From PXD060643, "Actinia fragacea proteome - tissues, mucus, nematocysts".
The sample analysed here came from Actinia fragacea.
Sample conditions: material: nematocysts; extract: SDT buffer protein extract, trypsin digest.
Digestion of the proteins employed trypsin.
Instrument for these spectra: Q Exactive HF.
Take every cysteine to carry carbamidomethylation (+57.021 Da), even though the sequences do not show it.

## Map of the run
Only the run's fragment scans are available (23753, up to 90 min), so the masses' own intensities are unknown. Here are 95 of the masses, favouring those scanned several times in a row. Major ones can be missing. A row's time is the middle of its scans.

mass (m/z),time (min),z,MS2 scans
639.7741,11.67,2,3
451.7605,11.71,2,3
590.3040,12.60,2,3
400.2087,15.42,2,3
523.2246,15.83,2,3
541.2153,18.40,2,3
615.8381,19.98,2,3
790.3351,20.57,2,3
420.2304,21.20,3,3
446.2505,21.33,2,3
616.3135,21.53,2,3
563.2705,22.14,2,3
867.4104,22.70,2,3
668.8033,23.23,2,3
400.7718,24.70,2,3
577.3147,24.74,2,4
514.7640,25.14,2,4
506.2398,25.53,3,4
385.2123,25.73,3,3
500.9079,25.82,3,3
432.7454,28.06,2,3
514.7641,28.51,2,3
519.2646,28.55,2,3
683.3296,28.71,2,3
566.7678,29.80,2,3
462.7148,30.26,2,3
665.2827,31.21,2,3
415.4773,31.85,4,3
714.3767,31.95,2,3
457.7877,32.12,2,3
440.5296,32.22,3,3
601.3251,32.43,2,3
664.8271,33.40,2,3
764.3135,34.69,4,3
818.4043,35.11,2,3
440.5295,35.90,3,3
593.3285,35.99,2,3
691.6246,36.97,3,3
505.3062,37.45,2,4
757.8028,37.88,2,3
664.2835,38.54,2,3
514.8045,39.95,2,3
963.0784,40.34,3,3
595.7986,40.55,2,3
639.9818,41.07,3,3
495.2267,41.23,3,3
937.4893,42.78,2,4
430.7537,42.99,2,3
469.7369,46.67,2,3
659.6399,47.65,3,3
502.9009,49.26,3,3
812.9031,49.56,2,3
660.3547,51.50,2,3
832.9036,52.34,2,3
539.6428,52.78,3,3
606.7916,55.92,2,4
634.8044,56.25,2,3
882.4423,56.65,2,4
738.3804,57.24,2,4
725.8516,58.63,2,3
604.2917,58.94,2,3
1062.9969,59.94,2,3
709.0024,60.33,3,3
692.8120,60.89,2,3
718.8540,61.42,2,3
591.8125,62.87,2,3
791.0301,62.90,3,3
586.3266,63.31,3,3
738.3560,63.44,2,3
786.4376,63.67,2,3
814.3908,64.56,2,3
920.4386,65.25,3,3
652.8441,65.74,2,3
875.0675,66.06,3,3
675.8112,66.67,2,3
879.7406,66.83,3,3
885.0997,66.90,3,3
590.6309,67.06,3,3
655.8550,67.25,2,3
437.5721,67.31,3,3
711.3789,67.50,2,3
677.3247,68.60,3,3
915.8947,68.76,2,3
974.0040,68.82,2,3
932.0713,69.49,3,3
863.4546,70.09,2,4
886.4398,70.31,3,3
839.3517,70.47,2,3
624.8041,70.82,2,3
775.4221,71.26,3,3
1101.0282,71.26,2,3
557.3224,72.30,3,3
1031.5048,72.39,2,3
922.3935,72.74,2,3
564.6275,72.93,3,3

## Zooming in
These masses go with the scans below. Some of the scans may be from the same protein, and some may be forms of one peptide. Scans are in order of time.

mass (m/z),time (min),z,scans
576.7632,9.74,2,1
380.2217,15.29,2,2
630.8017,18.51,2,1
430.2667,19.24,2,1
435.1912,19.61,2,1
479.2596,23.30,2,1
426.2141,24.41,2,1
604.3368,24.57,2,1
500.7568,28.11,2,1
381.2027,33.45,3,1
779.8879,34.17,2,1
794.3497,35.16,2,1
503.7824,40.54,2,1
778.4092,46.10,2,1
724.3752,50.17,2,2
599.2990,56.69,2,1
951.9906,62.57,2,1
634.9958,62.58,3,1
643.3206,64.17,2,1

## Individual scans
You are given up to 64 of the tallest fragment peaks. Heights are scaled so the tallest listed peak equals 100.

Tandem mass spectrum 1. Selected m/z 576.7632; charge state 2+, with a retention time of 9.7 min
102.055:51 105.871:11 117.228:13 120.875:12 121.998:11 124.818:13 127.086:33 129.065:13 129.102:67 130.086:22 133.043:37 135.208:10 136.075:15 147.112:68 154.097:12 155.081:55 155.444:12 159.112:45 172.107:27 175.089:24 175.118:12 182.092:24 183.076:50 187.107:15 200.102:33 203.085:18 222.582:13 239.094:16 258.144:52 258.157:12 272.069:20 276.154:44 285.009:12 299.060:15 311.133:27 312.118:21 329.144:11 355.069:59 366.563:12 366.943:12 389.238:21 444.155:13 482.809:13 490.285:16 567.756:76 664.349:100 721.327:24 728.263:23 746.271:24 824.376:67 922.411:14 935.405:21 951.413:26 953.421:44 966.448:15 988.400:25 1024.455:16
Peptide call: QAECSSTIEK
Estimated probability: 0.99
Runners-up: none in contention
Source protein: Major antigen-like (LOC116302482, A0A6P8ILJ0, Actinia tenebrosa)
Peak identities:
102.055 51 immonium E
105.871 11 ?
117.228 13 ?
120.875 12 ?
121.998 11 ?
124.818 13 ?
127.086 33 ?
129.065 13 ?
129.102 67 y1-H2O
130.086 22 y1-NH3
133.043 37 immonium C(cam)
135.208 10 ?
136.075 15 ?
147.112 68 y1
154.097 12 ?
155.081 55 ?
155.444 12 ?
159.112 45 ?
172.107 27 a2
175.089 24 ?
175.118 12 ?
182.092 24 b2-H2O
183.076 50 b2-NH3
187.107 15 ?
200.102 33 b2
203.085 18 ?
222.582 13 ?
239.094 16 ?
258.144 52 y2-H2O
258.157 12 ?
272.069 20 ?
276.154 44 y2
285.009 12 ?
299.060 15 ?
311.133 27 b3-H2O
312.118 21 b3-NH3
329.144 11 b3
355.069 59 ?
366.563 12 ?
366.943 12 ?
389.238 21 y3
444.155 13 ?
482.809 13 ?
490.285 16 y4
567.756 76 parent-H2O(2+)
664.349 100 y6
721.327 24 ?
728.263 23 ?
746.271 24 b7-H2O
824.376 67 y7
922.411 14 ?
935.405 21 y8-H2O
951.413 26 ?
953.421 44 y8
966.448 15 ?
988.400 25 b9-H2O
1024.455 16 y9

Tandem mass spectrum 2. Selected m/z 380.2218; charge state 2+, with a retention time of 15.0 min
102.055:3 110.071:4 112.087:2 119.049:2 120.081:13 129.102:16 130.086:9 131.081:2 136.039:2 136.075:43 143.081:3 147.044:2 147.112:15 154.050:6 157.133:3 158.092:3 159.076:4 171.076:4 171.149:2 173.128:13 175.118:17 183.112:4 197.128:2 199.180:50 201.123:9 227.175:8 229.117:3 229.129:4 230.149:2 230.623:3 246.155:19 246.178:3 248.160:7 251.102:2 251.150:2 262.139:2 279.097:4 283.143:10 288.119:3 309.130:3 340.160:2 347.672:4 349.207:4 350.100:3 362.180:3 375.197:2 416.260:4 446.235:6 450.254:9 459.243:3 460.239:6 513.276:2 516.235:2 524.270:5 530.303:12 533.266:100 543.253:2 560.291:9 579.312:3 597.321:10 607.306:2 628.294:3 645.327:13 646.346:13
Peptide call: LISAEAR
Estimated probability: 0.99
Runners-up: none in contention
Source protein: Major antigen-like (LOC116302482, A0A6P8ILJ0, Actinia tenebrosa)
Peak identities:
102.055 3 immonium E
110.071 4 ?
112.087 2 immonium R-NH3
119.049 2 ?
120.081 13 ?
129.102 16 ?
130.086 9 ?
131.081 2 int(SA-CO)
136.039 2 ?
136.075 43 ?
143.081 3 ?
147.044 2 ?
147.112 15 ?
154.050 6 ?
157.133 3 ?
158.092 3 y1-NH3
159.076 4 int(SA)
171.076 4 ?
171.149 2 ?
173.128 13 int(IS-CO)
175.118 17 y1
183.112 4 int(IS-H2O)
197.128 2 ?
199.180 50 a2
201.123 9 int(IS)
227.175 8 b2
229.117 3 ?
229.129 4 y2-NH3
230.149 2 ?
230.623 3 ?
246.155 19 y2
246.178 3 ?
248.160 7 ?
251.102 2 ?
251.150 2 ?
262.139 2 ?
279.097 4 ?
283.143 10 ?
288.119 3 int(SAE)
309.130 3 ?
340.160 2 ?
347.672 4 ?
349.207 4 ?
350.100 3 ?
362.180 3 ?
375.197 2 y3
416.260 4 ?
446.235 6 y4
450.254 9 ?
459.243 3 ?
460.239 6 ?
513.276 2 ?
516.235 2 y5-NH3
524.270 5 ?
530.303 12 ?
533.266 100 y5
543.253 2 ?
560.291 9 ?
579.312 3 ?
597.321 10 ?
607.306 2 ?
628.294 3 ?
645.327 13 ?
646.346 13 y6

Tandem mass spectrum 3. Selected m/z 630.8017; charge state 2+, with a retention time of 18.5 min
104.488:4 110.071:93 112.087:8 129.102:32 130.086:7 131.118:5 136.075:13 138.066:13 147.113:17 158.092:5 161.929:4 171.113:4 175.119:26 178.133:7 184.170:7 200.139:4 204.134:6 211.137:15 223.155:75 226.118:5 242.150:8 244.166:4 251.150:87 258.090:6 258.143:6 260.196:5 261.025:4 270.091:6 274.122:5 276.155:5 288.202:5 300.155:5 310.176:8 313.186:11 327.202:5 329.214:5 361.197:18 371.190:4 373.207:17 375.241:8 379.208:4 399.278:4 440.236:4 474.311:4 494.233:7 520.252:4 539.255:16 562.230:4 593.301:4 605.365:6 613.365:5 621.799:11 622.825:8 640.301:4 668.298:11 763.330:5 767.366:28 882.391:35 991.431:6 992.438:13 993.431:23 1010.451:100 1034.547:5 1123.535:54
Peptide call: HLQDVESNYR
Estimated probability: 0.99
Runners-up: none in contention
Source protein: Major antigen-like (LOC116302482, A0A6P8ILJ0, Actinia tenebrosa)
Peak identities:
104.488 4 ?
110.071 93 immonium H
112.087 8 immonium R-NH3
129.102 32 ?
130.086 7 ?
131.118 5 ?
136.075 13 immonium Y
138.066 13 ?
147.113 17 ?
158.092 5 y1-NH3
161.929 4 ?
171.113 4 ?
175.119 26 y1
178.133 7 ?
184.170 7 ?
200.139 4 ?
204.134 6 ?
211.137 15 ?
223.155 75 a2
226.118 5 ?
242.150 8 int(LQ)
244.166 4 ?
251.150 87 b2
258.090 6 ?
258.143 6 ?
260.196 5 ?
261.025 4 ?
270.091 6 ?
274.122 5 ?
276.155 5 ?
288.202 5 ?
300.155 5 ?
310.176 8 ?
313.186 11 ?
327.202 5 ?
329.214 5 ?
361.197 18 b3-H2O
371.190 4 ?
373.207 17 ?
375.241 8 ?
379.208 4 b3
399.278 4 ?
440.236 4 ?
474.311 4 ?
494.233 7 b4
520.252 4 ?
539.255 16 y4
562.230 4 ?
593.301 4 b5
605.365 6 ?
613.365 5 ?
621.799 11 parent-H2O(2+)
622.825 8 ?
640.301 4 ?
668.298 11 y5
763.330 5 ?
767.366 28 y6
882.391 35 y7
991.431 6 ?
992.438 13 y8-H2O
993.431 23 y8-NH3
1010.451 100 y8
1034.547 5 ?
1123.535 54 y9

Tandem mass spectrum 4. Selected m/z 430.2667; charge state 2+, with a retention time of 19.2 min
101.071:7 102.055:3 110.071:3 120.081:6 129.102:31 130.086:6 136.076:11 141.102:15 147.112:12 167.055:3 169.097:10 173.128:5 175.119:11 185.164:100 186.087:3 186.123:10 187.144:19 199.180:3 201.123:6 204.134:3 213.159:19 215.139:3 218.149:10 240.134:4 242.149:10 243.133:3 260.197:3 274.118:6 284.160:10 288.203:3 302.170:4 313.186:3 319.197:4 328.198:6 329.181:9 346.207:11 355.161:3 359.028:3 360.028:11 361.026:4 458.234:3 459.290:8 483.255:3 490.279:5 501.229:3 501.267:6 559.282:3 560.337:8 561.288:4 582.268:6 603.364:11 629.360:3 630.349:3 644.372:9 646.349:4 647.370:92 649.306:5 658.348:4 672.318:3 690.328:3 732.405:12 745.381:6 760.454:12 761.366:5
Peptide call: VISTLQAK
Estimated probability: 0.99
Runners-up: none in contention
Source protein: Major antigen-like (LOC116302482, A0A6P8ILJ0, Actinia tenebrosa)
Peak identities:
101.071 7 immonium Q
102.055 3 ?
110.071 3 ?
120.081 6 ?
129.102 31 y1-H2O
130.086 6 y1-NH3
136.076 11 ?
141.102 15 ?
147.112 12 y1
167.055 3 ?
169.097 10 ?
173.128 5 ?
175.119 11 ?
185.164 100 a2
186.087 3 ?
186.123 10 ?
187.144 19 int(TL-CO)
199.180 3 ?
201.123 6 y2-NH3
204.134 3 ?
213.159 19 b2
215.139 3 int(TL)
218.149 10 y2
240.134 4 ?
242.149 10 int(LQ)
243.133 3 ?
260.197 3 ?
274.118 6 ?
284.160 10 int(IST-H2O)
288.203 3 ?
302.170 4 int(IST)
313.186 3 int(LQA)
319.197 4 ?
328.198 6 y3-H2O
329.181 9 y3-NH3
346.207 11 y3
355.161 3 ?
359.028 3 ?
360.028 11 ?
361.026 4 ?
458.234 3 ?
459.290 8 y4
483.255 3 ?
490.279 5 ?
501.229 3 ?
501.267 6 ?
559.282 3 ?
560.337 8 y5
561.288 4 ?
582.268 6 ?
603.364 11 ?
629.360 3 y6-H2O
630.349 3 y6-NH3
644.372 9 ?
646.349 4 ?
647.370 92 y6
649.306 5 ?
658.348 4 ?
672.318 3 ?
690.328 3 ?
732.405 12 ?
745.381 6 ?
760.454 12 y7
761.366 5 ?

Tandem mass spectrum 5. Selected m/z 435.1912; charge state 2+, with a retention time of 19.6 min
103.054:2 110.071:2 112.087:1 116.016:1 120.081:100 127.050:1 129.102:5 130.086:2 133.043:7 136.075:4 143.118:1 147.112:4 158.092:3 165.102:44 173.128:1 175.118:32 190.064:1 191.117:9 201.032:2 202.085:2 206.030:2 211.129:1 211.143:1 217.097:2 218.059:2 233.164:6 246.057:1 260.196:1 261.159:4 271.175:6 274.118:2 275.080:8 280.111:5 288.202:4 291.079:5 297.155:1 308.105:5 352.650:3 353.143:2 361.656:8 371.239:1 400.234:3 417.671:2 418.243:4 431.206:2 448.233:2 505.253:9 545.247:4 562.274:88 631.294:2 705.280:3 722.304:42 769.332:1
Peptide call: FCGGCLR
Estimated probability: 0.99
Runners-up: none in contention
Source protein: Uncharacterized protein LOC116296924 (LOC116296924, A0A6P8HWX7, Actinia tenebrosa)
Peak identities:
103.054 2 ?
110.071 2 ?
112.087 1 immonium R-NH3
116.016 1 ?
120.081 100 immonium F
127.050 1 ?
129.102 5 ?
130.086 2 ?
133.043 7 immonium C(cam)
136.075 4 ?
143.118 1 ?
147.112 4 ?
158.092 3 y1-NH3
165.102 44 ?
173.128 1 ?
175.118 32 y1
190.064 1 int(CG-CO)
191.117 9 ?
201.032 2 ?
202.085 2 ?
206.030 2 ?
211.129 1 ?
211.143 1 ?
217.097 2 ?
218.059 2 int(CG)
233.164 6 ?
246.057 1 ?
260.196 1 ?
261.159 4 ?
271.175 6 y2-NH3
274.118 2 int(CL)
275.080 8 int(CGG)
280.111 5 a2
288.202 4 y2
291.079 5 ?
297.155 1 ?
308.105 5 b2
352.650 3 ?
353.143 2 y6-NH3(2+)
361.656 8 y6(2+)
371.239 1 ?
400.234 3 ?
417.671 2 ?
418.243 4 ?
431.206 2 y3-NH3
448.233 2 y3
505.253 9 y4
545.247 4 y5-NH3
562.274 88 y5
631.294 2 ?
705.280 3 y6-NH3
722.304 42 y6
769.332 1 ?

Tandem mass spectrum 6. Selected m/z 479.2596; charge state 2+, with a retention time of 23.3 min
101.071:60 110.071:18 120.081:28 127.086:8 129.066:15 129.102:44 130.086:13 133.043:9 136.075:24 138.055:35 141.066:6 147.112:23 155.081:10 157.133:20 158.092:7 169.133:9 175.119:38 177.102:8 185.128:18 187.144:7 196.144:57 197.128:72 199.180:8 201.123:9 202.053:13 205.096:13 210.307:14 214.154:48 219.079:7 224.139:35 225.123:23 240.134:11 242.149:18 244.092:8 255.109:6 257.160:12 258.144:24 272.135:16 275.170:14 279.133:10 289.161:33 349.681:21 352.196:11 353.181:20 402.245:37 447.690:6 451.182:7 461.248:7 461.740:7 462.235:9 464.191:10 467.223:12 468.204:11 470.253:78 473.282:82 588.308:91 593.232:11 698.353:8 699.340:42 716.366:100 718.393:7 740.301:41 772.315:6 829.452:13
Peptide call: QLQDALNR
Estimated probability: 0.99
Runners-up: none in contention
Source protein: Major antigen-like (LOC116302482, A0A6P8ILJ0, Actinia tenebrosa)
Peak identities:
101.071 60 a1
110.071 18 ?
120.081 28 ?
127.086 8 ?
129.066 15 ?
129.102 44 ?
130.086 13 ?
133.043 9 ?
136.075 24 ?
138.055 35 ?
141.066 6 ?
147.112 23 ?
155.081 10 ?
157.133 20 int(AL-CO)
158.092 7 y1-NH3
169.133 9 ?
175.119 38 y1
177.102 8 ?
185.128 18 int(AL)
187.144 7 ?
196.144 57 ?
197.128 72 ?
199.180 8 ?
201.123 9 ?
202.053 13 ?
205.096 13 ?
210.307 14 ?
214.154 48 a2
219.079 7 ?
224.139 35 b2-H2O
225.123 23 b2-NH3
240.134 11 ?
242.149 18 b2
244.092 8 int(QD)
255.109 6 ?
257.160 12 ?
258.144 24 ?
272.135 16 y2-NH3
275.170 14 ?
279.133 10 ?
289.161 33 y2
349.681 21 y6-H2O(2+)
352.196 11 b3-H2O
353.181 20 b3-NH3
402.245 37 y3
447.690 6 ?
451.182 7 ?
461.248 7 ?
461.740 7 ?
462.235 9 ?
464.191 10 ?
467.223 12 b4-H2O
468.204 11 b4-NH3
470.253 78 parent-H2O(2+)
473.282 82 y4
588.308 91 y5
593.232 11 ?
698.353 8 y6-H2O
699.340 42 y6-NH3
716.366 100 y6
718.393 7 ?
740.301 41 ?
772.315 6 ?
829.452 13 y7

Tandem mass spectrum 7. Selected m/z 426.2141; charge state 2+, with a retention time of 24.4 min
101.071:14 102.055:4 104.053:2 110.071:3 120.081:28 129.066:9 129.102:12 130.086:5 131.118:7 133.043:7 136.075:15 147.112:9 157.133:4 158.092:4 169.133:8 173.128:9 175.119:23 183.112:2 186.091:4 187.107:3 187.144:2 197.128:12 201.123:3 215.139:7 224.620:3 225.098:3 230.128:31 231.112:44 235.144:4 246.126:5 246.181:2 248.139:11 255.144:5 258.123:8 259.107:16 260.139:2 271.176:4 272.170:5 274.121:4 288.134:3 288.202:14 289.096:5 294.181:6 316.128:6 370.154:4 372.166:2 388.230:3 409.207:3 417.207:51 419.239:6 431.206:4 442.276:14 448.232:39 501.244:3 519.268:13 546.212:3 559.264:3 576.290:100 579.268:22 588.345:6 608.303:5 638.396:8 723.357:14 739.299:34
Peptide call: QFGACIR
Estimated probability: 0.99
Runners-up: none in contention
Source protein: Uncharacterized protein LOC116296924 (LOC116296924, A0A6P8HWX7, Actinia tenebrosa)
Peak identities:
101.071 14 a1
102.055 4 ?
104.053 2 ?
110.071 3 ?
120.081 28 immonium F
129.066 9 int(GA)
129.102 12 ?
130.086 5 ?
131.118 7 ?
133.043 7 immonium C(cam)
136.075 15 ?
147.112 9 ?
157.133 4 ?
158.092 4 y1-NH3
169.133 8 ?
173.128 9 ?
175.119 23 y1
183.112 2 ?
186.091 4 ?
187.107 3 ?
187.144 2 ?
197.128 12 ?
201.123 3 ?
215.139 7 ?
224.620 3 ?
225.098 3 ?
230.128 31 ?
231.112 44 ?
235.144 4 ?
246.126 5 int(CI-CO)
246.181 2 ?
248.139 11 a2
255.144 5 ?
258.123 8 b2-H2O
259.107 16 b2-NH3
260.139 2 y4(2+)
271.176 4 y2-NH3
272.170 5 ?
274.121 4 int(CI)
288.134 3 ?
288.202 14 y2
289.096 5 int(GAC)
294.181 6 ?
316.128 6 b3-NH3
370.154 4 ?
372.166 2 ?
388.230 3 ?
409.207 3 ?
417.207 51 parent-H2O(2+)
419.239 6 ?
431.206 4 y3-NH3
442.276 14 ?
448.232 39 y3
501.244 3 ?
519.268 13 y4
546.212 3 b5-H2O
559.264 3 y5-NH3
576.290 100 y5
579.268 22 ?
588.345 6 ?
608.303 5 ?
638.396 8 ?
723.357 14 y6
739.299 34 ?

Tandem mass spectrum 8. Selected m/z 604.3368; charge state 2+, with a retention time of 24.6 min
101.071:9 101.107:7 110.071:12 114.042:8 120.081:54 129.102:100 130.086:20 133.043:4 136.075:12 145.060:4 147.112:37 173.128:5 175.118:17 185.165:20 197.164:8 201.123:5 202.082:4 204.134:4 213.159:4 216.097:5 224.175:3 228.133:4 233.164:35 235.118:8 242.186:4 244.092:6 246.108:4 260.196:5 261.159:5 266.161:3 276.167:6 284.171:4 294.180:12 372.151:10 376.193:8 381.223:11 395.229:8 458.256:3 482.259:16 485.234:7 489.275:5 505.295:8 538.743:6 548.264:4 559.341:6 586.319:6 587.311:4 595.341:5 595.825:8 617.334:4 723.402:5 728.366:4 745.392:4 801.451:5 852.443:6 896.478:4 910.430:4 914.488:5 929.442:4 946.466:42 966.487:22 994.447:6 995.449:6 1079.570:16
Peptide call: KLNEQISTFK
Estimated probability: 0.99
Runners-up: none in contention
Source protein: Major antigen-like (LOC116302482, A0A6P8ILJ0, Actinia tenebrosa)
Peak identities:
101.071 9 immonium Q
101.107 7 a1
110.071 12 ?
114.042 8 ?
120.081 54 immonium F
129.102 100 y1-H2O
130.086 20 y1-NH3
133.043 4 ?
136.075 12 ?
145.060 4 ?
147.112 37 y1
173.128 5 ?
175.118 17 ?
185.165 20 ?
197.164 8 ?
201.123 5 ?
202.082 4 ?
204.134 4 ?
213.159 4 ?
216.097 5 ?
224.175 3 b2-H2O
228.133 4 ?
233.164 35 ?
235.118 8 ?
242.186 4 b2
244.092 6 ?
246.108 4 ?
260.196 5 ?
261.159 5 ?
266.161 3 ?
276.167 6 y2-H2O
284.171 4 ?
294.180 12 y2
372.151 10 int(NEQ)
376.193 8 ?
381.223 11 ?
395.229 8 y3
458.256 3 ?
482.259 16 y4
485.234 7 int(LNEQ)
489.275 5 ?
505.295 8 ?
538.743 6 ?
548.264 4 ?
559.341 6 ?
586.319 6 ?
587.311 4 ?
595.341 5 y5
595.825 8 parent-NH3(2+)
617.334 4 ?
723.402 5 y6
728.366 4 ?
745.392 4 ?
801.451 5 ?
852.443 6 y7
896.478 4 b8-H2O
910.430 4 ?
914.488 5 b8
929.442 4 ?
946.466 42 ?
966.487 22 y8
994.447 6 ?
995.449 6 ?
1079.570 16 y9

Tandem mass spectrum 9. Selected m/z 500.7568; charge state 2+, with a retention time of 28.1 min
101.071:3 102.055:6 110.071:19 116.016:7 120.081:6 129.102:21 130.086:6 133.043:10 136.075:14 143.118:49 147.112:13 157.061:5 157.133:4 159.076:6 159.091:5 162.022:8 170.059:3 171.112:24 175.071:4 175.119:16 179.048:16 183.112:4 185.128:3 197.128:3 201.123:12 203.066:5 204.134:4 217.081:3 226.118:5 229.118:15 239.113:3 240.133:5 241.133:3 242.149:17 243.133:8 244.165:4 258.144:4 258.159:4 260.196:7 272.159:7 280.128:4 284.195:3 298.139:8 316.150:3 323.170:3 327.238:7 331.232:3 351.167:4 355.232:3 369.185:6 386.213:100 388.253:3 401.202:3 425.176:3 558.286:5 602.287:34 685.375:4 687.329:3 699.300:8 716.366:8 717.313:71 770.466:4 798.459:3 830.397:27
Peptide call: GLIDTDPNR
Estimated probability: 0.99
Runners-up: none in contention
Source protein: Major antigen-like (LOC116302482, A0A6P8ILJ0, Actinia tenebrosa)
Peak identities:
101.071 3 ?
102.055 6 ?
110.071 19 ?
116.016 7 ?
120.081 6 ?
129.102 21 ?
130.086 6 ?
133.043 10 ?
136.075 14 ?
143.118 49 a2
147.112 13 ?
157.061 5 ?
157.133 4 ?
159.076 6 ?
159.091 5 ?
162.022 8 ?
170.059 3 ?
171.112 24 b2
175.071 4 ?
175.119 16 y1
179.048 16 ?
183.112 4 ?
185.128 3 ?
197.128 3 ?
201.123 12 int(ID-CO)
203.066 5 ?
204.134 4 ?
217.081 3 int(DT)
226.118 5 ?
229.118 15 int(ID)
239.113 3 ?
240.133 5 ?
241.133 3 ?
242.149 17 ?
243.133 8 ?
244.165 4 ?
258.144 4 ?
258.159 4 ?
260.196 7 ?
272.159 7 ?
280.128 4 ?
284.195 3 b3
298.139 8 ?
316.150 3 ?
323.170 3 ?
327.238 7 ?
331.232 3 ?
351.167 4 ?
355.232 3 ?
369.185 6 y3-NH3
386.213 100 y3
388.253 3 ?
401.202 3 ?
425.176 3 ?
558.286 5 ?
602.287 34 y5
685.375 4 ?
687.329 3 ?
699.300 8 y6-H2O
716.366 8 ?
717.313 71 y6
770.466 4 ?
798.459 3 ?
830.397 27 y7

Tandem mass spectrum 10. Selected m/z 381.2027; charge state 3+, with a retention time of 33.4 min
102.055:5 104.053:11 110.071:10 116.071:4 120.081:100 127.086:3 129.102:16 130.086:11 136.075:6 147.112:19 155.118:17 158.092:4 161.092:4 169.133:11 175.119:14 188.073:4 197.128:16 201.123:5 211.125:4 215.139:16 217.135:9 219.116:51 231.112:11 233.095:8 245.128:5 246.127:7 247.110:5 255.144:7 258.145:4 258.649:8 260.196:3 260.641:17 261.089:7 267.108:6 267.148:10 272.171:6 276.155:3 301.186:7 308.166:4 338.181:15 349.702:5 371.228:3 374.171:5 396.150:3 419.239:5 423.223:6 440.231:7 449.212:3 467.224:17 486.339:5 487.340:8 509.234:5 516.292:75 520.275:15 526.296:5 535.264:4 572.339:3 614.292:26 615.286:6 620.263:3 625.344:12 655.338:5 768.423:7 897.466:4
Peptide call: IMELEHELK
Estimated probability: 0.99
Runners-up: none in contention
Source protein: Major antigen-like (LOC116302482, A0A6P8ILJ0, Actinia tenebrosa)
Peak identities:
102.055 5 immonium E
104.053 11 immonium M
110.071 10 immonium H
116.071 4 ?
120.081 100 ?
127.086 3 ?
129.102 16 y1-H2O
130.086 11 y1-NH3
136.075 6 ?
147.112 19 y1
155.118 17 ?
158.092 4 ?
161.092 4 ?
169.133 11 ?
175.119 14 ?
188.073 4 ?
197.128 16 ?
201.123 5 ?
211.125 4 ?
215.139 16 ?
217.135 9 a2
219.116 51 ?
231.112 11 ?
233.095 8 ?
245.128 5 b2
246.127 7 ?
247.110 5 ?
255.144 7 ?
258.145 4 ?
258.649 8 ?
260.196 3 y2
260.641 17 ?
261.089 7 ?
267.108 6 ?
267.148 10 ?
272.171 6 ?
276.155 3 ?
301.186 7 ?
308.166 4 ?
338.181 15 ?
349.702 5 ?
371.228 3 y3-H2O
374.171 5 b3
396.150 3 ?
419.239 5 ?
423.223 6 ?
440.231 7 y7-H2O(2+)
449.212 3 ?
467.224 17 ?
486.339 5 ?
487.340 8 ?
509.234 5 ?
516.292 75 ?
520.275 15 ?
526.296 5 y4
535.264 4 ?
572.339 3 ?
614.292 26 ?
615.286 6 ?
620.263 3 ?
625.344 12 ?
655.338 5 y5
768.423 7 y6
897.466 4 y7

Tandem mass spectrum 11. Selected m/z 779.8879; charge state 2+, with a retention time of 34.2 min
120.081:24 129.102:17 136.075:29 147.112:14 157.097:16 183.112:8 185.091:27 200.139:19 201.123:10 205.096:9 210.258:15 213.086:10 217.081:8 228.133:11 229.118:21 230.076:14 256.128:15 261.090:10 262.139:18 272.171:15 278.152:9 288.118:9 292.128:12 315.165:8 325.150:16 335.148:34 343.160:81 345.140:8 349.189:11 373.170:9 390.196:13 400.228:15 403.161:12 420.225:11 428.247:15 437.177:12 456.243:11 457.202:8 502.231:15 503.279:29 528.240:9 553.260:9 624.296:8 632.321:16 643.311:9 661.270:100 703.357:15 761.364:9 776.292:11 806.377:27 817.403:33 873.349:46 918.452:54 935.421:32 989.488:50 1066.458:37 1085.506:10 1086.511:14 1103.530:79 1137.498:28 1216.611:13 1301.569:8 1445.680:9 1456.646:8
Peptide call: IDNLNATNAELQDK
Estimated probability: 0.99
Runners-up: none in contention
Source protein: Major antigen-like (LOC116302482, A0A6P8ILJ0, Actinia tenebrosa)
Peak identities:
120.081 24 ?
129.102 17 y1-H2O
136.075 29 ?
147.112 14 y1
157.097 16 ?
183.112 8 ?
185.091 27 ?
200.139 19 int(NL-CO)
201.123 10 a2
205.096 9 ?
210.258 15 ?
213.086 10 ?
217.081 8 ?
228.133 11 int(NL)
229.118 21 b2
230.076 14 int(DN)
256.128 15 ?
261.090 10 ?
262.139 18 y2
272.171 15 ?
278.152 9 ?
288.118 9 ?
292.128 12 ?
315.165 8 a3
325.150 16 b3-H2O
335.148 34 ?
343.160 81 b3
345.140 8 ?
349.189 11 ?
373.170 9 y3-NH3
390.196 13 y3
400.228 15 ?
403.161 12 ?
420.225 11 ?
428.247 15 a4
437.177 12 ?
456.243 11 b4
457.202 8 int(DNLN)
502.231 15 ?
503.279 29 y4
528.240 9 ?
553.260 9 b5-NH3
624.296 8 b6-NH3
632.321 16 y5
643.311 9 ?
661.270 100 ?
703.357 15 y6
761.364 9 ?
776.292 11 ?
806.377 27 ?
817.403 33 y7
873.349 46 ?
918.452 54 y8
935.421 32 ?
989.488 50 y9
1066.458 37 ?
1085.506 10 ?
1086.511 14 y10-NH3
1103.530 79 y10
1137.498 28 ?
1216.611 13 y11
1301.569 8 ?
1445.680 9 y13
1456.646 8 ?

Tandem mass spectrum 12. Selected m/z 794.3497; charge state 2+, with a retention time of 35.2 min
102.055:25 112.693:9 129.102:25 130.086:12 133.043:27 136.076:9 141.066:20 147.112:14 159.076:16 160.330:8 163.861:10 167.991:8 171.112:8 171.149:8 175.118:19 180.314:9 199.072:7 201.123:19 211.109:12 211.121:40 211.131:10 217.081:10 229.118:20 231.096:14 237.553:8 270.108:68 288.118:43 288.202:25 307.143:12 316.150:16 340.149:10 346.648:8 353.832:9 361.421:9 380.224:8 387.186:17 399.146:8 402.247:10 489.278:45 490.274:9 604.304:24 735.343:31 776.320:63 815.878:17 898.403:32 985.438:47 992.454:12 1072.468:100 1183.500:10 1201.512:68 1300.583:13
Peptide call: ASEVESSYMDSVQR
Estimated probability: 0.99
Runners-up: none in contention
Source protein: Major antigen-like (LOC116302482, A0A6P8ILJ0, Actinia tenebrosa)
Peak identities:
102.055 25 immonium E
112.693 9 ?
129.102 25 ?
130.086 12 ?
133.043 27 ?
136.076 9 immonium Y
141.066 20 b2-H2O
147.112 14 ?
159.076 16 b2
160.330 8 ?
163.861 10 ?
167.991 8 ?
171.112 8 ?
171.149 8 ?
175.118 19 y1
180.314 9 ?
199.072 7 int(SE-H2O)
201.123 19 int(EV-CO)
211.109 12 int(EV-H2O)
211.121 40 ?
211.131 10 ?
217.081 10 int(SE)
229.118 20 int(EV)
231.096 14 ?
237.553 8 ?
270.108 68 b3-H2O
288.118 43 b3
288.202 25 ?
307.143 12 ?
316.150 16 int(SEV)
340.149 10 ?
346.648 8 ?
353.832 9 ?
361.421 9 ?
380.224 8 ?
387.186 17 b4
399.146 8 ?
402.247 10 y3
489.278 45 y4
490.274 9 ?
604.304 24 y5
735.343 31 y6
776.320 63 ?
815.878 17 ?
898.403 32 y7
985.438 47 y8
992.454 12 ?
1072.468 100 y9
1183.500 10 y10-H2O
1201.512 68 y10
1300.583 13 y11

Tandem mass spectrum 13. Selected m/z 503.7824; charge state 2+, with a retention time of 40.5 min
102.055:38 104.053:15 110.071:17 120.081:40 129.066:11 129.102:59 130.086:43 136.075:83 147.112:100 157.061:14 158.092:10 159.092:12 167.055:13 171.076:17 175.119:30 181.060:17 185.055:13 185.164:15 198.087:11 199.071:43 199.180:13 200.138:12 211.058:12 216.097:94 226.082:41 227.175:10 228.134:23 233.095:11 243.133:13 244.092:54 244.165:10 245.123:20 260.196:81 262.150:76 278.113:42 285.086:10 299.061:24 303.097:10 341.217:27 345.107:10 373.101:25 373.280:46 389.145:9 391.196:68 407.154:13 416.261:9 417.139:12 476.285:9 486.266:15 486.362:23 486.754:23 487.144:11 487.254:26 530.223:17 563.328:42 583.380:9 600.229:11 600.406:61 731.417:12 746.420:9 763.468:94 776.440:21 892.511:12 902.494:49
Peptide call: NEYNIIIK
Estimated probability: 0.99
Runners-up: none in contention
Source protein: Major antigen-like (LOC116302482, A0A6P8ILJ0, Actinia tenebrosa)
Peak identities:
102.055 38 immonium E
104.053 15 ?
110.071 17 ?
120.081 40 ?
129.066 11 ?
129.102 59 y1-H2O
130.086 43 y1-NH3
136.075 83 immonium Y
147.112 100 y1
157.061 14 ?
158.092 10 ?
159.092 12 ?
167.055 13 ?
171.076 17 ?
175.119 30 ?
181.060 17 ?
185.055 13 ?
185.164 15 ?
198.087 11 ?
199.071 43 ?
199.180 13 int(II-CO)
200.138 12 int(NI-CO)
211.058 12 ?
216.097 94 a2
226.082 41 b2-H2O
227.175 10 int(II)
228.134 23 int(NI)
233.095 11 ?
243.133 13 ?
244.092 54 b2
244.165 10 ?
245.123 20 ?
260.196 81 y2
262.150 76 ?
278.113 42 int(YN)
285.086 10 ?
299.061 24 ?
303.097 10 ?
341.217 27 int(NII)
345.107 10 ?
373.101 25 ?
373.280 46 y3
389.145 9 b3-H2O
391.196 68 int(YNI)
407.154 13 b3
416.261 9 ?
417.139 12 ?
476.285 9 ?
486.266 15 ?
486.362 23 y4
486.754 23 ?
487.144 11 ?
487.254 26 ?
530.223 17 ?
563.328 42 ?
583.380 9 y5-NH3
600.229 11 ?
600.406 61 y5
731.417 12 ?
746.420 9 ?
763.468 94 y6
776.440 21 ?
892.511 12 y7
902.494 49 ?

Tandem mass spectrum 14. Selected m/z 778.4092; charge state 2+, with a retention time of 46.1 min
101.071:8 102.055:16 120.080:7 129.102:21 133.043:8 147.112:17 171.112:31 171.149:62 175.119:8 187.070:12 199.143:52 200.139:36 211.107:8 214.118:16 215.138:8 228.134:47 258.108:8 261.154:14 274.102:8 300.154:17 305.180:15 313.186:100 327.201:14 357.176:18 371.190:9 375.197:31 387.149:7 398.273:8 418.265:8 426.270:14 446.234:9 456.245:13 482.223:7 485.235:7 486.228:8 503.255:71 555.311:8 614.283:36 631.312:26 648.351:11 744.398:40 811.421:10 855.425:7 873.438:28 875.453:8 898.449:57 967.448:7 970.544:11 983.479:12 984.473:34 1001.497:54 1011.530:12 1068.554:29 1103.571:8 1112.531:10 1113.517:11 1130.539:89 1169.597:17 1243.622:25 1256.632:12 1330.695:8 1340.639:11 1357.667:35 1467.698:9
Peptide call: VVNLEQELQGANNK
Estimated probability: 0.99
Runners-up: none in contention
Source protein: Major antigen-like (LOC116302482, A0A6P8ILJ0, Actinia tenebrosa)
Peak identities:
101.071 8 immonium Q
102.055 16 immonium E
120.080 7 ?
129.102 21 y1-H2O
133.043 8 ?
147.112 17 y1
171.112 31 ?
171.149 62 a2
175.119 8 ?
187.070 12 ?
199.143 52 b2
200.139 36 int(NL-CO)
211.107 8 ?
214.118 16 int(VN)
215.138 8 ?
228.134 47 int(NL)
258.108 8 int(EQ)
261.154 14 y2
274.102 8 ?
300.154 17 ?
305.180 15 ?
313.186 100 b3
327.201 14 int(VNL)
357.176 18 int(NLE)
371.190 9 int(LEQ)
375.197 31 y3
387.149 7 int(EQE)
398.273 8 a4
418.265 8 ?
426.270 14 b4
446.234 9 y4
456.245 13 int(VNLE)
482.223 7 ?
485.235 7 int(NLEQ)
486.228 8 y5-NH3
503.255 71 y5
555.311 8 b5
614.283 36 y6-NH3
631.312 26 y6
648.351 11 ?
744.398 40 y7
811.421 10 ?
855.425 7 y8-H2O
873.438 28 y8
875.453 8 ?
898.449 57 ?
967.448 7 ?
970.544 11 ?
983.479 12 y9-H2O
984.473 34 y9-NH3
1001.497 54 y9
1011.530 12 ?
1068.554 29 ?
1103.571 8 ?
1112.531 10 y10-H2O
1113.517 11 y10-NH3
1130.539 89 y10
1169.597 17 ?
1243.622 25 y11
1256.632 12 ?
1330.695 8 ?
1340.639 11 y12-NH3
1357.667 35 y12
1467.698 9 ?

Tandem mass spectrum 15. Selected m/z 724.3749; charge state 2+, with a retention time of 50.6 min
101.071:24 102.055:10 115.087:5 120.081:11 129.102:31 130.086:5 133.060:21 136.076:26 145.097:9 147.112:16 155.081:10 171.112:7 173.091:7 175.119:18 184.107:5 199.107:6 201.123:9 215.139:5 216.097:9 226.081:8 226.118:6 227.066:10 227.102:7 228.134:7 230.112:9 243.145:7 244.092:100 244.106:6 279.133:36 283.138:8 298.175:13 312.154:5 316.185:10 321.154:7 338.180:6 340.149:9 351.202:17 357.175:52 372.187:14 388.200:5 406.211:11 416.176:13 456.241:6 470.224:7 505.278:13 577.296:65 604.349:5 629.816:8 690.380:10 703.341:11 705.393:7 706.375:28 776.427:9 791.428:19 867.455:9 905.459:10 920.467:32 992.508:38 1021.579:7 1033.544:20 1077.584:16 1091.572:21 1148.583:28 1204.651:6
Peptide call: DQLVSEATVVQMK
Estimated probability: 0.99
Runners-up: none in contention
Source protein: Major antigen-like (LOC116302482, A0A6P8ILJ0, Actinia tenebrosa)
Peak identities:
101.071 24 immonium Q
102.055 10 immonium E
115.087 5 ?
120.081 11 ?
129.102 31 y1-H2O
130.086 5 y1-NH3
133.060 21 ?
136.076 26 ?
145.097 9 ?
147.112 16 y1
155.081 10 ?
171.112 7 ?
173.091 7 ?
175.119 18 ?
184.107 5 ?
199.107 6 ?
201.123 9 ?
215.139 5 ?
216.097 9 a2
226.081 8 b2-H2O
226.118 6 ?
227.066 10 b2-NH3
227.102 7 ?
228.134 7 ?
230.112 9 ?
243.145 7 ?
244.092 100 b2
244.106 6 ?
279.133 36 ?
283.138 8 ?
298.175 13 ?
312.154 5 ?
316.185 10 ?
321.154 7 ?
338.180 6 ?
340.149 9 b3-NH3
351.202 17 ?
357.175 52 b3
372.187 14 ?
388.200 5 y3-H2O
406.211 11 y3
416.176 13 ?
456.241 6 b4
470.224 7 ?
505.278 13 y4
577.296 65 ?
604.349 5 y5
629.816 8 ?
690.380 10 ?
703.341 11 ?
705.393 7 y6
706.375 28 ?
776.427 9 y7
791.428 19 ?
867.455 9 ?
905.459 10 y8
920.467 32 ?
992.508 38 y9
1021.579 7 ?
1033.544 20 ?
1077.584 16 ?
1091.572 21 y10
1148.583 28 ?
1204.651 6 y11

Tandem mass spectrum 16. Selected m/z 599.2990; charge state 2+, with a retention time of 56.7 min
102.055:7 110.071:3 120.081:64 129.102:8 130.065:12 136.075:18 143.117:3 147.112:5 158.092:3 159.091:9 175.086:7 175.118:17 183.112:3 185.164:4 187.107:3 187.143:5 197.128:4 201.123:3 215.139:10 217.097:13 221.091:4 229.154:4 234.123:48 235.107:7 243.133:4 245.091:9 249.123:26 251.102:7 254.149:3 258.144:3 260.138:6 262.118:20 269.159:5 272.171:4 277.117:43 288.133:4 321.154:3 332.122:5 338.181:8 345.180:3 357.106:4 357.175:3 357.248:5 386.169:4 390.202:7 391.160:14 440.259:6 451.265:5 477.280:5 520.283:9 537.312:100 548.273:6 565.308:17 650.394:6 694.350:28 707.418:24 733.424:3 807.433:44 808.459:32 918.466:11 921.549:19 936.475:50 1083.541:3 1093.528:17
Peptide call: NFELENLYR
Estimated probability: 0.99
Runners-up: none in contention
Source protein: Major antigen-like (LOC116302482, A0A6P8ILJ0, Actinia tenebrosa)
Peak identities:
102.055 7 immonium E
110.071 3 ?
120.081 64 immonium F
129.102 8 ?
130.065 12 ?
136.075 18 immonium Y
143.117 3 ?
147.112 5 ?
158.092 3 y1-NH3
159.091 9 ?
175.086 7 ?
175.118 17 y1
183.112 3 ?
185.164 4 ?
187.107 3 ?
187.143 5 ?
197.128 4 ?
201.123 3 ?
215.139 10 int(EL-CO)
217.097 13 ?
221.091 4 ?
229.154 4 ?
234.123 48 a2
235.107 7 ?
243.133 4 int(EL)
245.091 9 b2-NH3
249.123 26 int(FE-CO)
251.102 7 ?
254.149 3 ?
258.144 3 ?
260.138 6 ?
262.118 20 b2
269.159 5 ?
272.171 4 ?
277.117 43 int(FE)
288.133 4 ?
321.154 3 y2-NH3
332.122 5 ?
338.181 8 y2
345.180 3 ?
357.106 4 ?
357.175 3 int(LEN)
357.248 5 ?
386.169 4 ?
390.202 7 int(FEL)
391.160 14 b3
440.259 6 ?
451.265 5 y3
477.280 5 ?
520.283 9 ?
537.312 100 ?
548.273 6 ?
565.308 17 y4
650.394 6 ?
694.350 28 y5
707.418 24 ?
733.424 3 ?
807.433 44 y6
808.459 32 ?
918.466 11 y7-H2O
921.549 19 ?
936.475 50 y7
1083.541 3 y8
1093.528 17 ?

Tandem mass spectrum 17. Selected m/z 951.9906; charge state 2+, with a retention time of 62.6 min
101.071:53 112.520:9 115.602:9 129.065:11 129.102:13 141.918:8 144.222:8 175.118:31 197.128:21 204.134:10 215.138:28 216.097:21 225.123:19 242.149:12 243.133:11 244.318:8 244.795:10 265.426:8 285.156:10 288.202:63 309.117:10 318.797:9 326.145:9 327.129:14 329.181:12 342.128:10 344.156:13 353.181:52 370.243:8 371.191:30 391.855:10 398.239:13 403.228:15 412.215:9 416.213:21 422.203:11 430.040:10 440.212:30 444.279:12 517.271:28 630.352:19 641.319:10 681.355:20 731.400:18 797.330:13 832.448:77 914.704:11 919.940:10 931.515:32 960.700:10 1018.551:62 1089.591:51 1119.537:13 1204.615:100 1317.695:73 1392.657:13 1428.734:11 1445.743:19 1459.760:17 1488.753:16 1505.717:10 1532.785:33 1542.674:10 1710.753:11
Peptide call: ELQSQLDASVTTINDLR
Estimated probability: 0.99
Runners-up: none in contention
Source protein: Major antigen-like (LOC116302482, A0A6P8ILJ0, Actinia tenebrosa)
Peak identities:
101.071 53 immonium Q
112.520 9 ?
115.602 9 ?
129.065 11 ?
129.102 13 ?
141.918 8 ?
144.222 8 ?
175.118 31 y1
197.128 21 ?
204.134 10 ?
215.138 28 a2
216.097 21 int(QS)
225.123 19 b2-H2O
242.149 12 int(LQ)
243.133 11 b2
244.318 8 ?
244.795 10 ?
265.426 8 ?
285.156 10 ?
288.202 63 y2
309.117 10 ?
318.797 9 ?
326.145 9 int(QSQ-H2O)
327.129 14 ?
329.181 12 int(LQS)
342.128 10 ?
344.156 13 int(QSQ)
353.181 52 b3-H2O
370.243 8 ?
371.191 30 b3
391.855 10 ?
398.239 13 ?
403.228 15 y3
412.215 9 ?
416.213 21 ?
422.203 11 ?
430.040 10 ?
440.212 30 b4-H2O
444.279 12 ?
517.271 28 y4
630.352 19 y5
641.319 10 ?
681.355 20 b6-H2O
731.400 18 y6
797.330 13 ?
832.448 77 y7
914.704 11 ?
919.940 10 ?
931.515 32 y8
960.700 10 ?
1018.551 62 y9
1089.591 51 y10
1119.537 13 ?
1204.615 100 y11
1317.695 73 y12
1392.657 13 ?
1428.734 11 y13-NH3
1445.743 19 y13
1459.760 17 ?
1488.753 16 ?
1505.717 10 ?
1532.785 33 y14
1542.674 10 ?
1710.753 11 ?

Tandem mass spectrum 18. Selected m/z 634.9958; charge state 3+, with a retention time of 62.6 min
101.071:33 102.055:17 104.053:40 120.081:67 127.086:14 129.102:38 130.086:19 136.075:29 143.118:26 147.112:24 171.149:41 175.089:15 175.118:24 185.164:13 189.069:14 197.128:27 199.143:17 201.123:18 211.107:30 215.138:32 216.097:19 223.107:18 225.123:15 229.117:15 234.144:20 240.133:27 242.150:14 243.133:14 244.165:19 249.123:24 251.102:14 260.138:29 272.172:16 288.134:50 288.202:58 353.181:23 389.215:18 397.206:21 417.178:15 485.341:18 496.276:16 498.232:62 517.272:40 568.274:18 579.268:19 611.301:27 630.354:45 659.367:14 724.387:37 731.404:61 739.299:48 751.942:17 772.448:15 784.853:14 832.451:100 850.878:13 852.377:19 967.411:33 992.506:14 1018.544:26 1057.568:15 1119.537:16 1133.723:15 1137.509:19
Same neutral mass as scan 17, at another charge and at about the same time. Shared peaks include that scan's b2, y1, y2, y4, y5, y6, y7 and y9.
Peptide call: ELQSQLDASVTTINDLR
Estimated probability: 0.99
Runners-up: none in contention
Source protein: Major antigen-like (LOC116302482, A0A6P8ILJ0, Actinia tenebrosa)
Peak identities:
101.071 33 immonium Q
102.055 17 a1
104.053 40 ?
120.081 67 ?
127.086 14 ?
129.102 38 ?
130.086 19 ?
136.075 29 ?
143.118 26 ?
147.112 24 ?
171.149 41 ?
175.089 15 ?
175.118 24 y1
185.164 13 ?
189.069 14 ?
197.128 27 ?
199.143 17 ?
201.123 18 ?
211.107 30 ?
215.138 32 a2
216.097 19 ?
223.107 18 ?
225.123 15 b2-H2O
229.117 15 ?
234.144 20 ?
240.133 27 ?
242.150 14 ?
243.133 14 b2
244.165 19 ?
249.123 24 ?
251.102 14 ?
260.138 29 ?
272.172 16 ?
288.134 50 ?
288.202 58 y2
353.181 23 b3-H2O
389.215 18 ?
397.206 21 ?
417.178 15 ?
485.341 18 ?
496.276 16 ?
498.232 62 ?
517.272 40 y4
568.274 18 b5-H2O
579.268 19 ?
611.301 27 ?
630.354 45 y5
659.367 14 ?
724.387 37 ?
731.404 61 y6
739.299 48 ?
751.942 17 ?
772.448 15 ?
784.853 14 ?
832.451 100 y7
850.878 13 ?
852.377 19 ?
967.411 33 ?
992.506 14 ?
1018.544 26 y9
1057.568 15 ?
1119.537 16 ?
1133.723 15 ?
1137.509 19 ?

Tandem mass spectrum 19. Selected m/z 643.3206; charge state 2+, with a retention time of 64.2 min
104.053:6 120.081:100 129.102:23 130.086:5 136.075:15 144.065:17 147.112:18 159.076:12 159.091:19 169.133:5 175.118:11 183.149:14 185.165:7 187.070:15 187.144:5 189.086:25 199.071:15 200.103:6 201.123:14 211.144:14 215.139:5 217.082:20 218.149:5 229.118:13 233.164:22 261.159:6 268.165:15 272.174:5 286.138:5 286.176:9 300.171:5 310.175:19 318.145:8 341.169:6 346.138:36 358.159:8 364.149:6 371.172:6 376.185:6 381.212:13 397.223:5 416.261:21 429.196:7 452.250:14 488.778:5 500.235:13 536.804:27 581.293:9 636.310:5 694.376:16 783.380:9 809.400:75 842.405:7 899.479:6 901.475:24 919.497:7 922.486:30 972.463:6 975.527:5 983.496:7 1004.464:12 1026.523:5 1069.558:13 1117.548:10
Peptide call: DTFIDLEAAYK
Estimated probability: 0.99
Runners-up: none in contention
Source protein: Major antigen-like (LOC116302482, A0A6P8ILJ0, Actinia tenebrosa)
Peak identities:
104.053 6 ?
120.081 100 immonium F
129.102 23 y1-H2O
130.086 5 y1-NH3
136.075 15 immonium Y
144.065 17 ?
147.112 18 y1
159.076 12 ?
159.091 19 ?
169.133 5 ?
175.118 11 ?
183.149 14 ?
185.165 7 ?
187.070 15 ?
187.144 5 ?
189.086 25 a2
199.071 15 b2-H2O
200.103 6 ?
201.123 14 int(ID-CO)
211.144 14 ?
215.139 5 ?
217.082 20 b2
218.149 5 ?
229.118 13 int(ID)
233.164 22 int(FI-CO)
261.159 6 int(FI)
268.165 15 ?
272.174 5 ?
286.138 5 ?
286.176 9 ?
300.171 5 ?
310.175 19 y2
318.145 8 ?
341.169 6 ?
346.138 36 b3-H2O
358.159 8 int(DLE)
364.149 6 b3
371.172 6 ?
376.185 6 int(FID)
381.212 13 y3
397.223 5 ?
416.261 21 ?
429.196 7 int(DLEA)
452.250 14 y4
488.778 5 ?
500.235 13 ?
536.804 27 ?
581.293 9 y5
636.310 5 ?
694.376 16 y6
783.380 9 ?
809.400 75 y7
842.405 7 ?
899.479 6 ?
901.475 24 ?
919.497 7 ?
922.486 30 y8
972.463 6 ?
975.527 5 ?
983.496 7 ?
1004.464 12 ?
1026.523 5 ?
1069.558 13 y9
1117.548 10 ?

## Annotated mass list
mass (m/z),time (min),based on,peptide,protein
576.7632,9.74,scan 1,QAECSSTIEK,Major antigen-like (A0A6P8ILJ0)
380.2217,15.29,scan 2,LISAEAR,Major antigen-like (A0A6P8ILJ0)
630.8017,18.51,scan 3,HLQDVESNYR,Major antigen-like (A0A6P8ILJ0)
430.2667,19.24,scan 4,VISTLQAK,Major antigen-like (A0A6P8ILJ0)
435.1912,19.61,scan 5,FCGGCLR,Uncharacterized protein LOC116296924 (A0A6P8HWX7)
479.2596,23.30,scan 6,QLQDALNR,Major antigen-like (A0A6P8ILJ0)
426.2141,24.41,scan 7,QFGACIR,Uncharacterized protein LOC116296924 (A0A6P8HWX7)
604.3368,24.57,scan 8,KLNEQISTFK,Major antigen-like (A0A6P8ILJ0)
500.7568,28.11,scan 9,GLIDTDPNR,Major antigen-like (A0A6P8ILJ0)
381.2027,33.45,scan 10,IMELEHELK,Major antigen-like (A0A6P8ILJ0)
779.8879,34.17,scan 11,IDNLNATNAELQDK,Major antigen-like (A0A6P8ILJ0)
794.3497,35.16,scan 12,ASEVESSYMDSVQR,Major antigen-like (A0A6P8ILJ0)
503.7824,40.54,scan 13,NEYNIIIK,Major antigen-like (A0A6P8ILJ0)
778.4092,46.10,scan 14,VVNLEQELQGANNK,Major antigen-like (A0A6P8ILJ0)
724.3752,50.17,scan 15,DQLVSEATVVQMK,Major antigen-like (A0A6P8ILJ0)
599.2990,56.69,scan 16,NFELENLYR,Major antigen-like (A0A6P8ILJ0)
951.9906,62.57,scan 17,ELQSQLDASVTTINDLR,Major antigen-like (A0A6P8ILJ0)
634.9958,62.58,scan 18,ELQSQLDASVTTINDLR,Major antigen-like (A0A6P8ILJ0)
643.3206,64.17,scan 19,DTFIDLEAAYK,Major antigen-like (A0A6P8ILJ0)

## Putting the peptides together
- Scans 1, 2, 3, 4, 6, 8, 9, 10, 11, 12, 13, 14, 15, 16, 17, 18 and 19: 16 peptides of Major antigen-like (LOC116302482, A0A6P8ILJ0, Actinia tenebrosa). These scans cover residues 64-74, 107-116, 317-330, 450-466, 629-638, 813-839, 917-923, 1229-1237, 1333-1340, 1635-1643, 2144-2157, 2724-2731, 2975-2984, 3236-3243 and 3405-3413 of its 3603 residues.
- Scans 5 and 7: 2 peptides of Uncharacterized protein LOC116296924 (LOC116296924, A0A6P8HWX7, Actinia tenebrosa). These scans cover residues 169-182 of its 291 residues.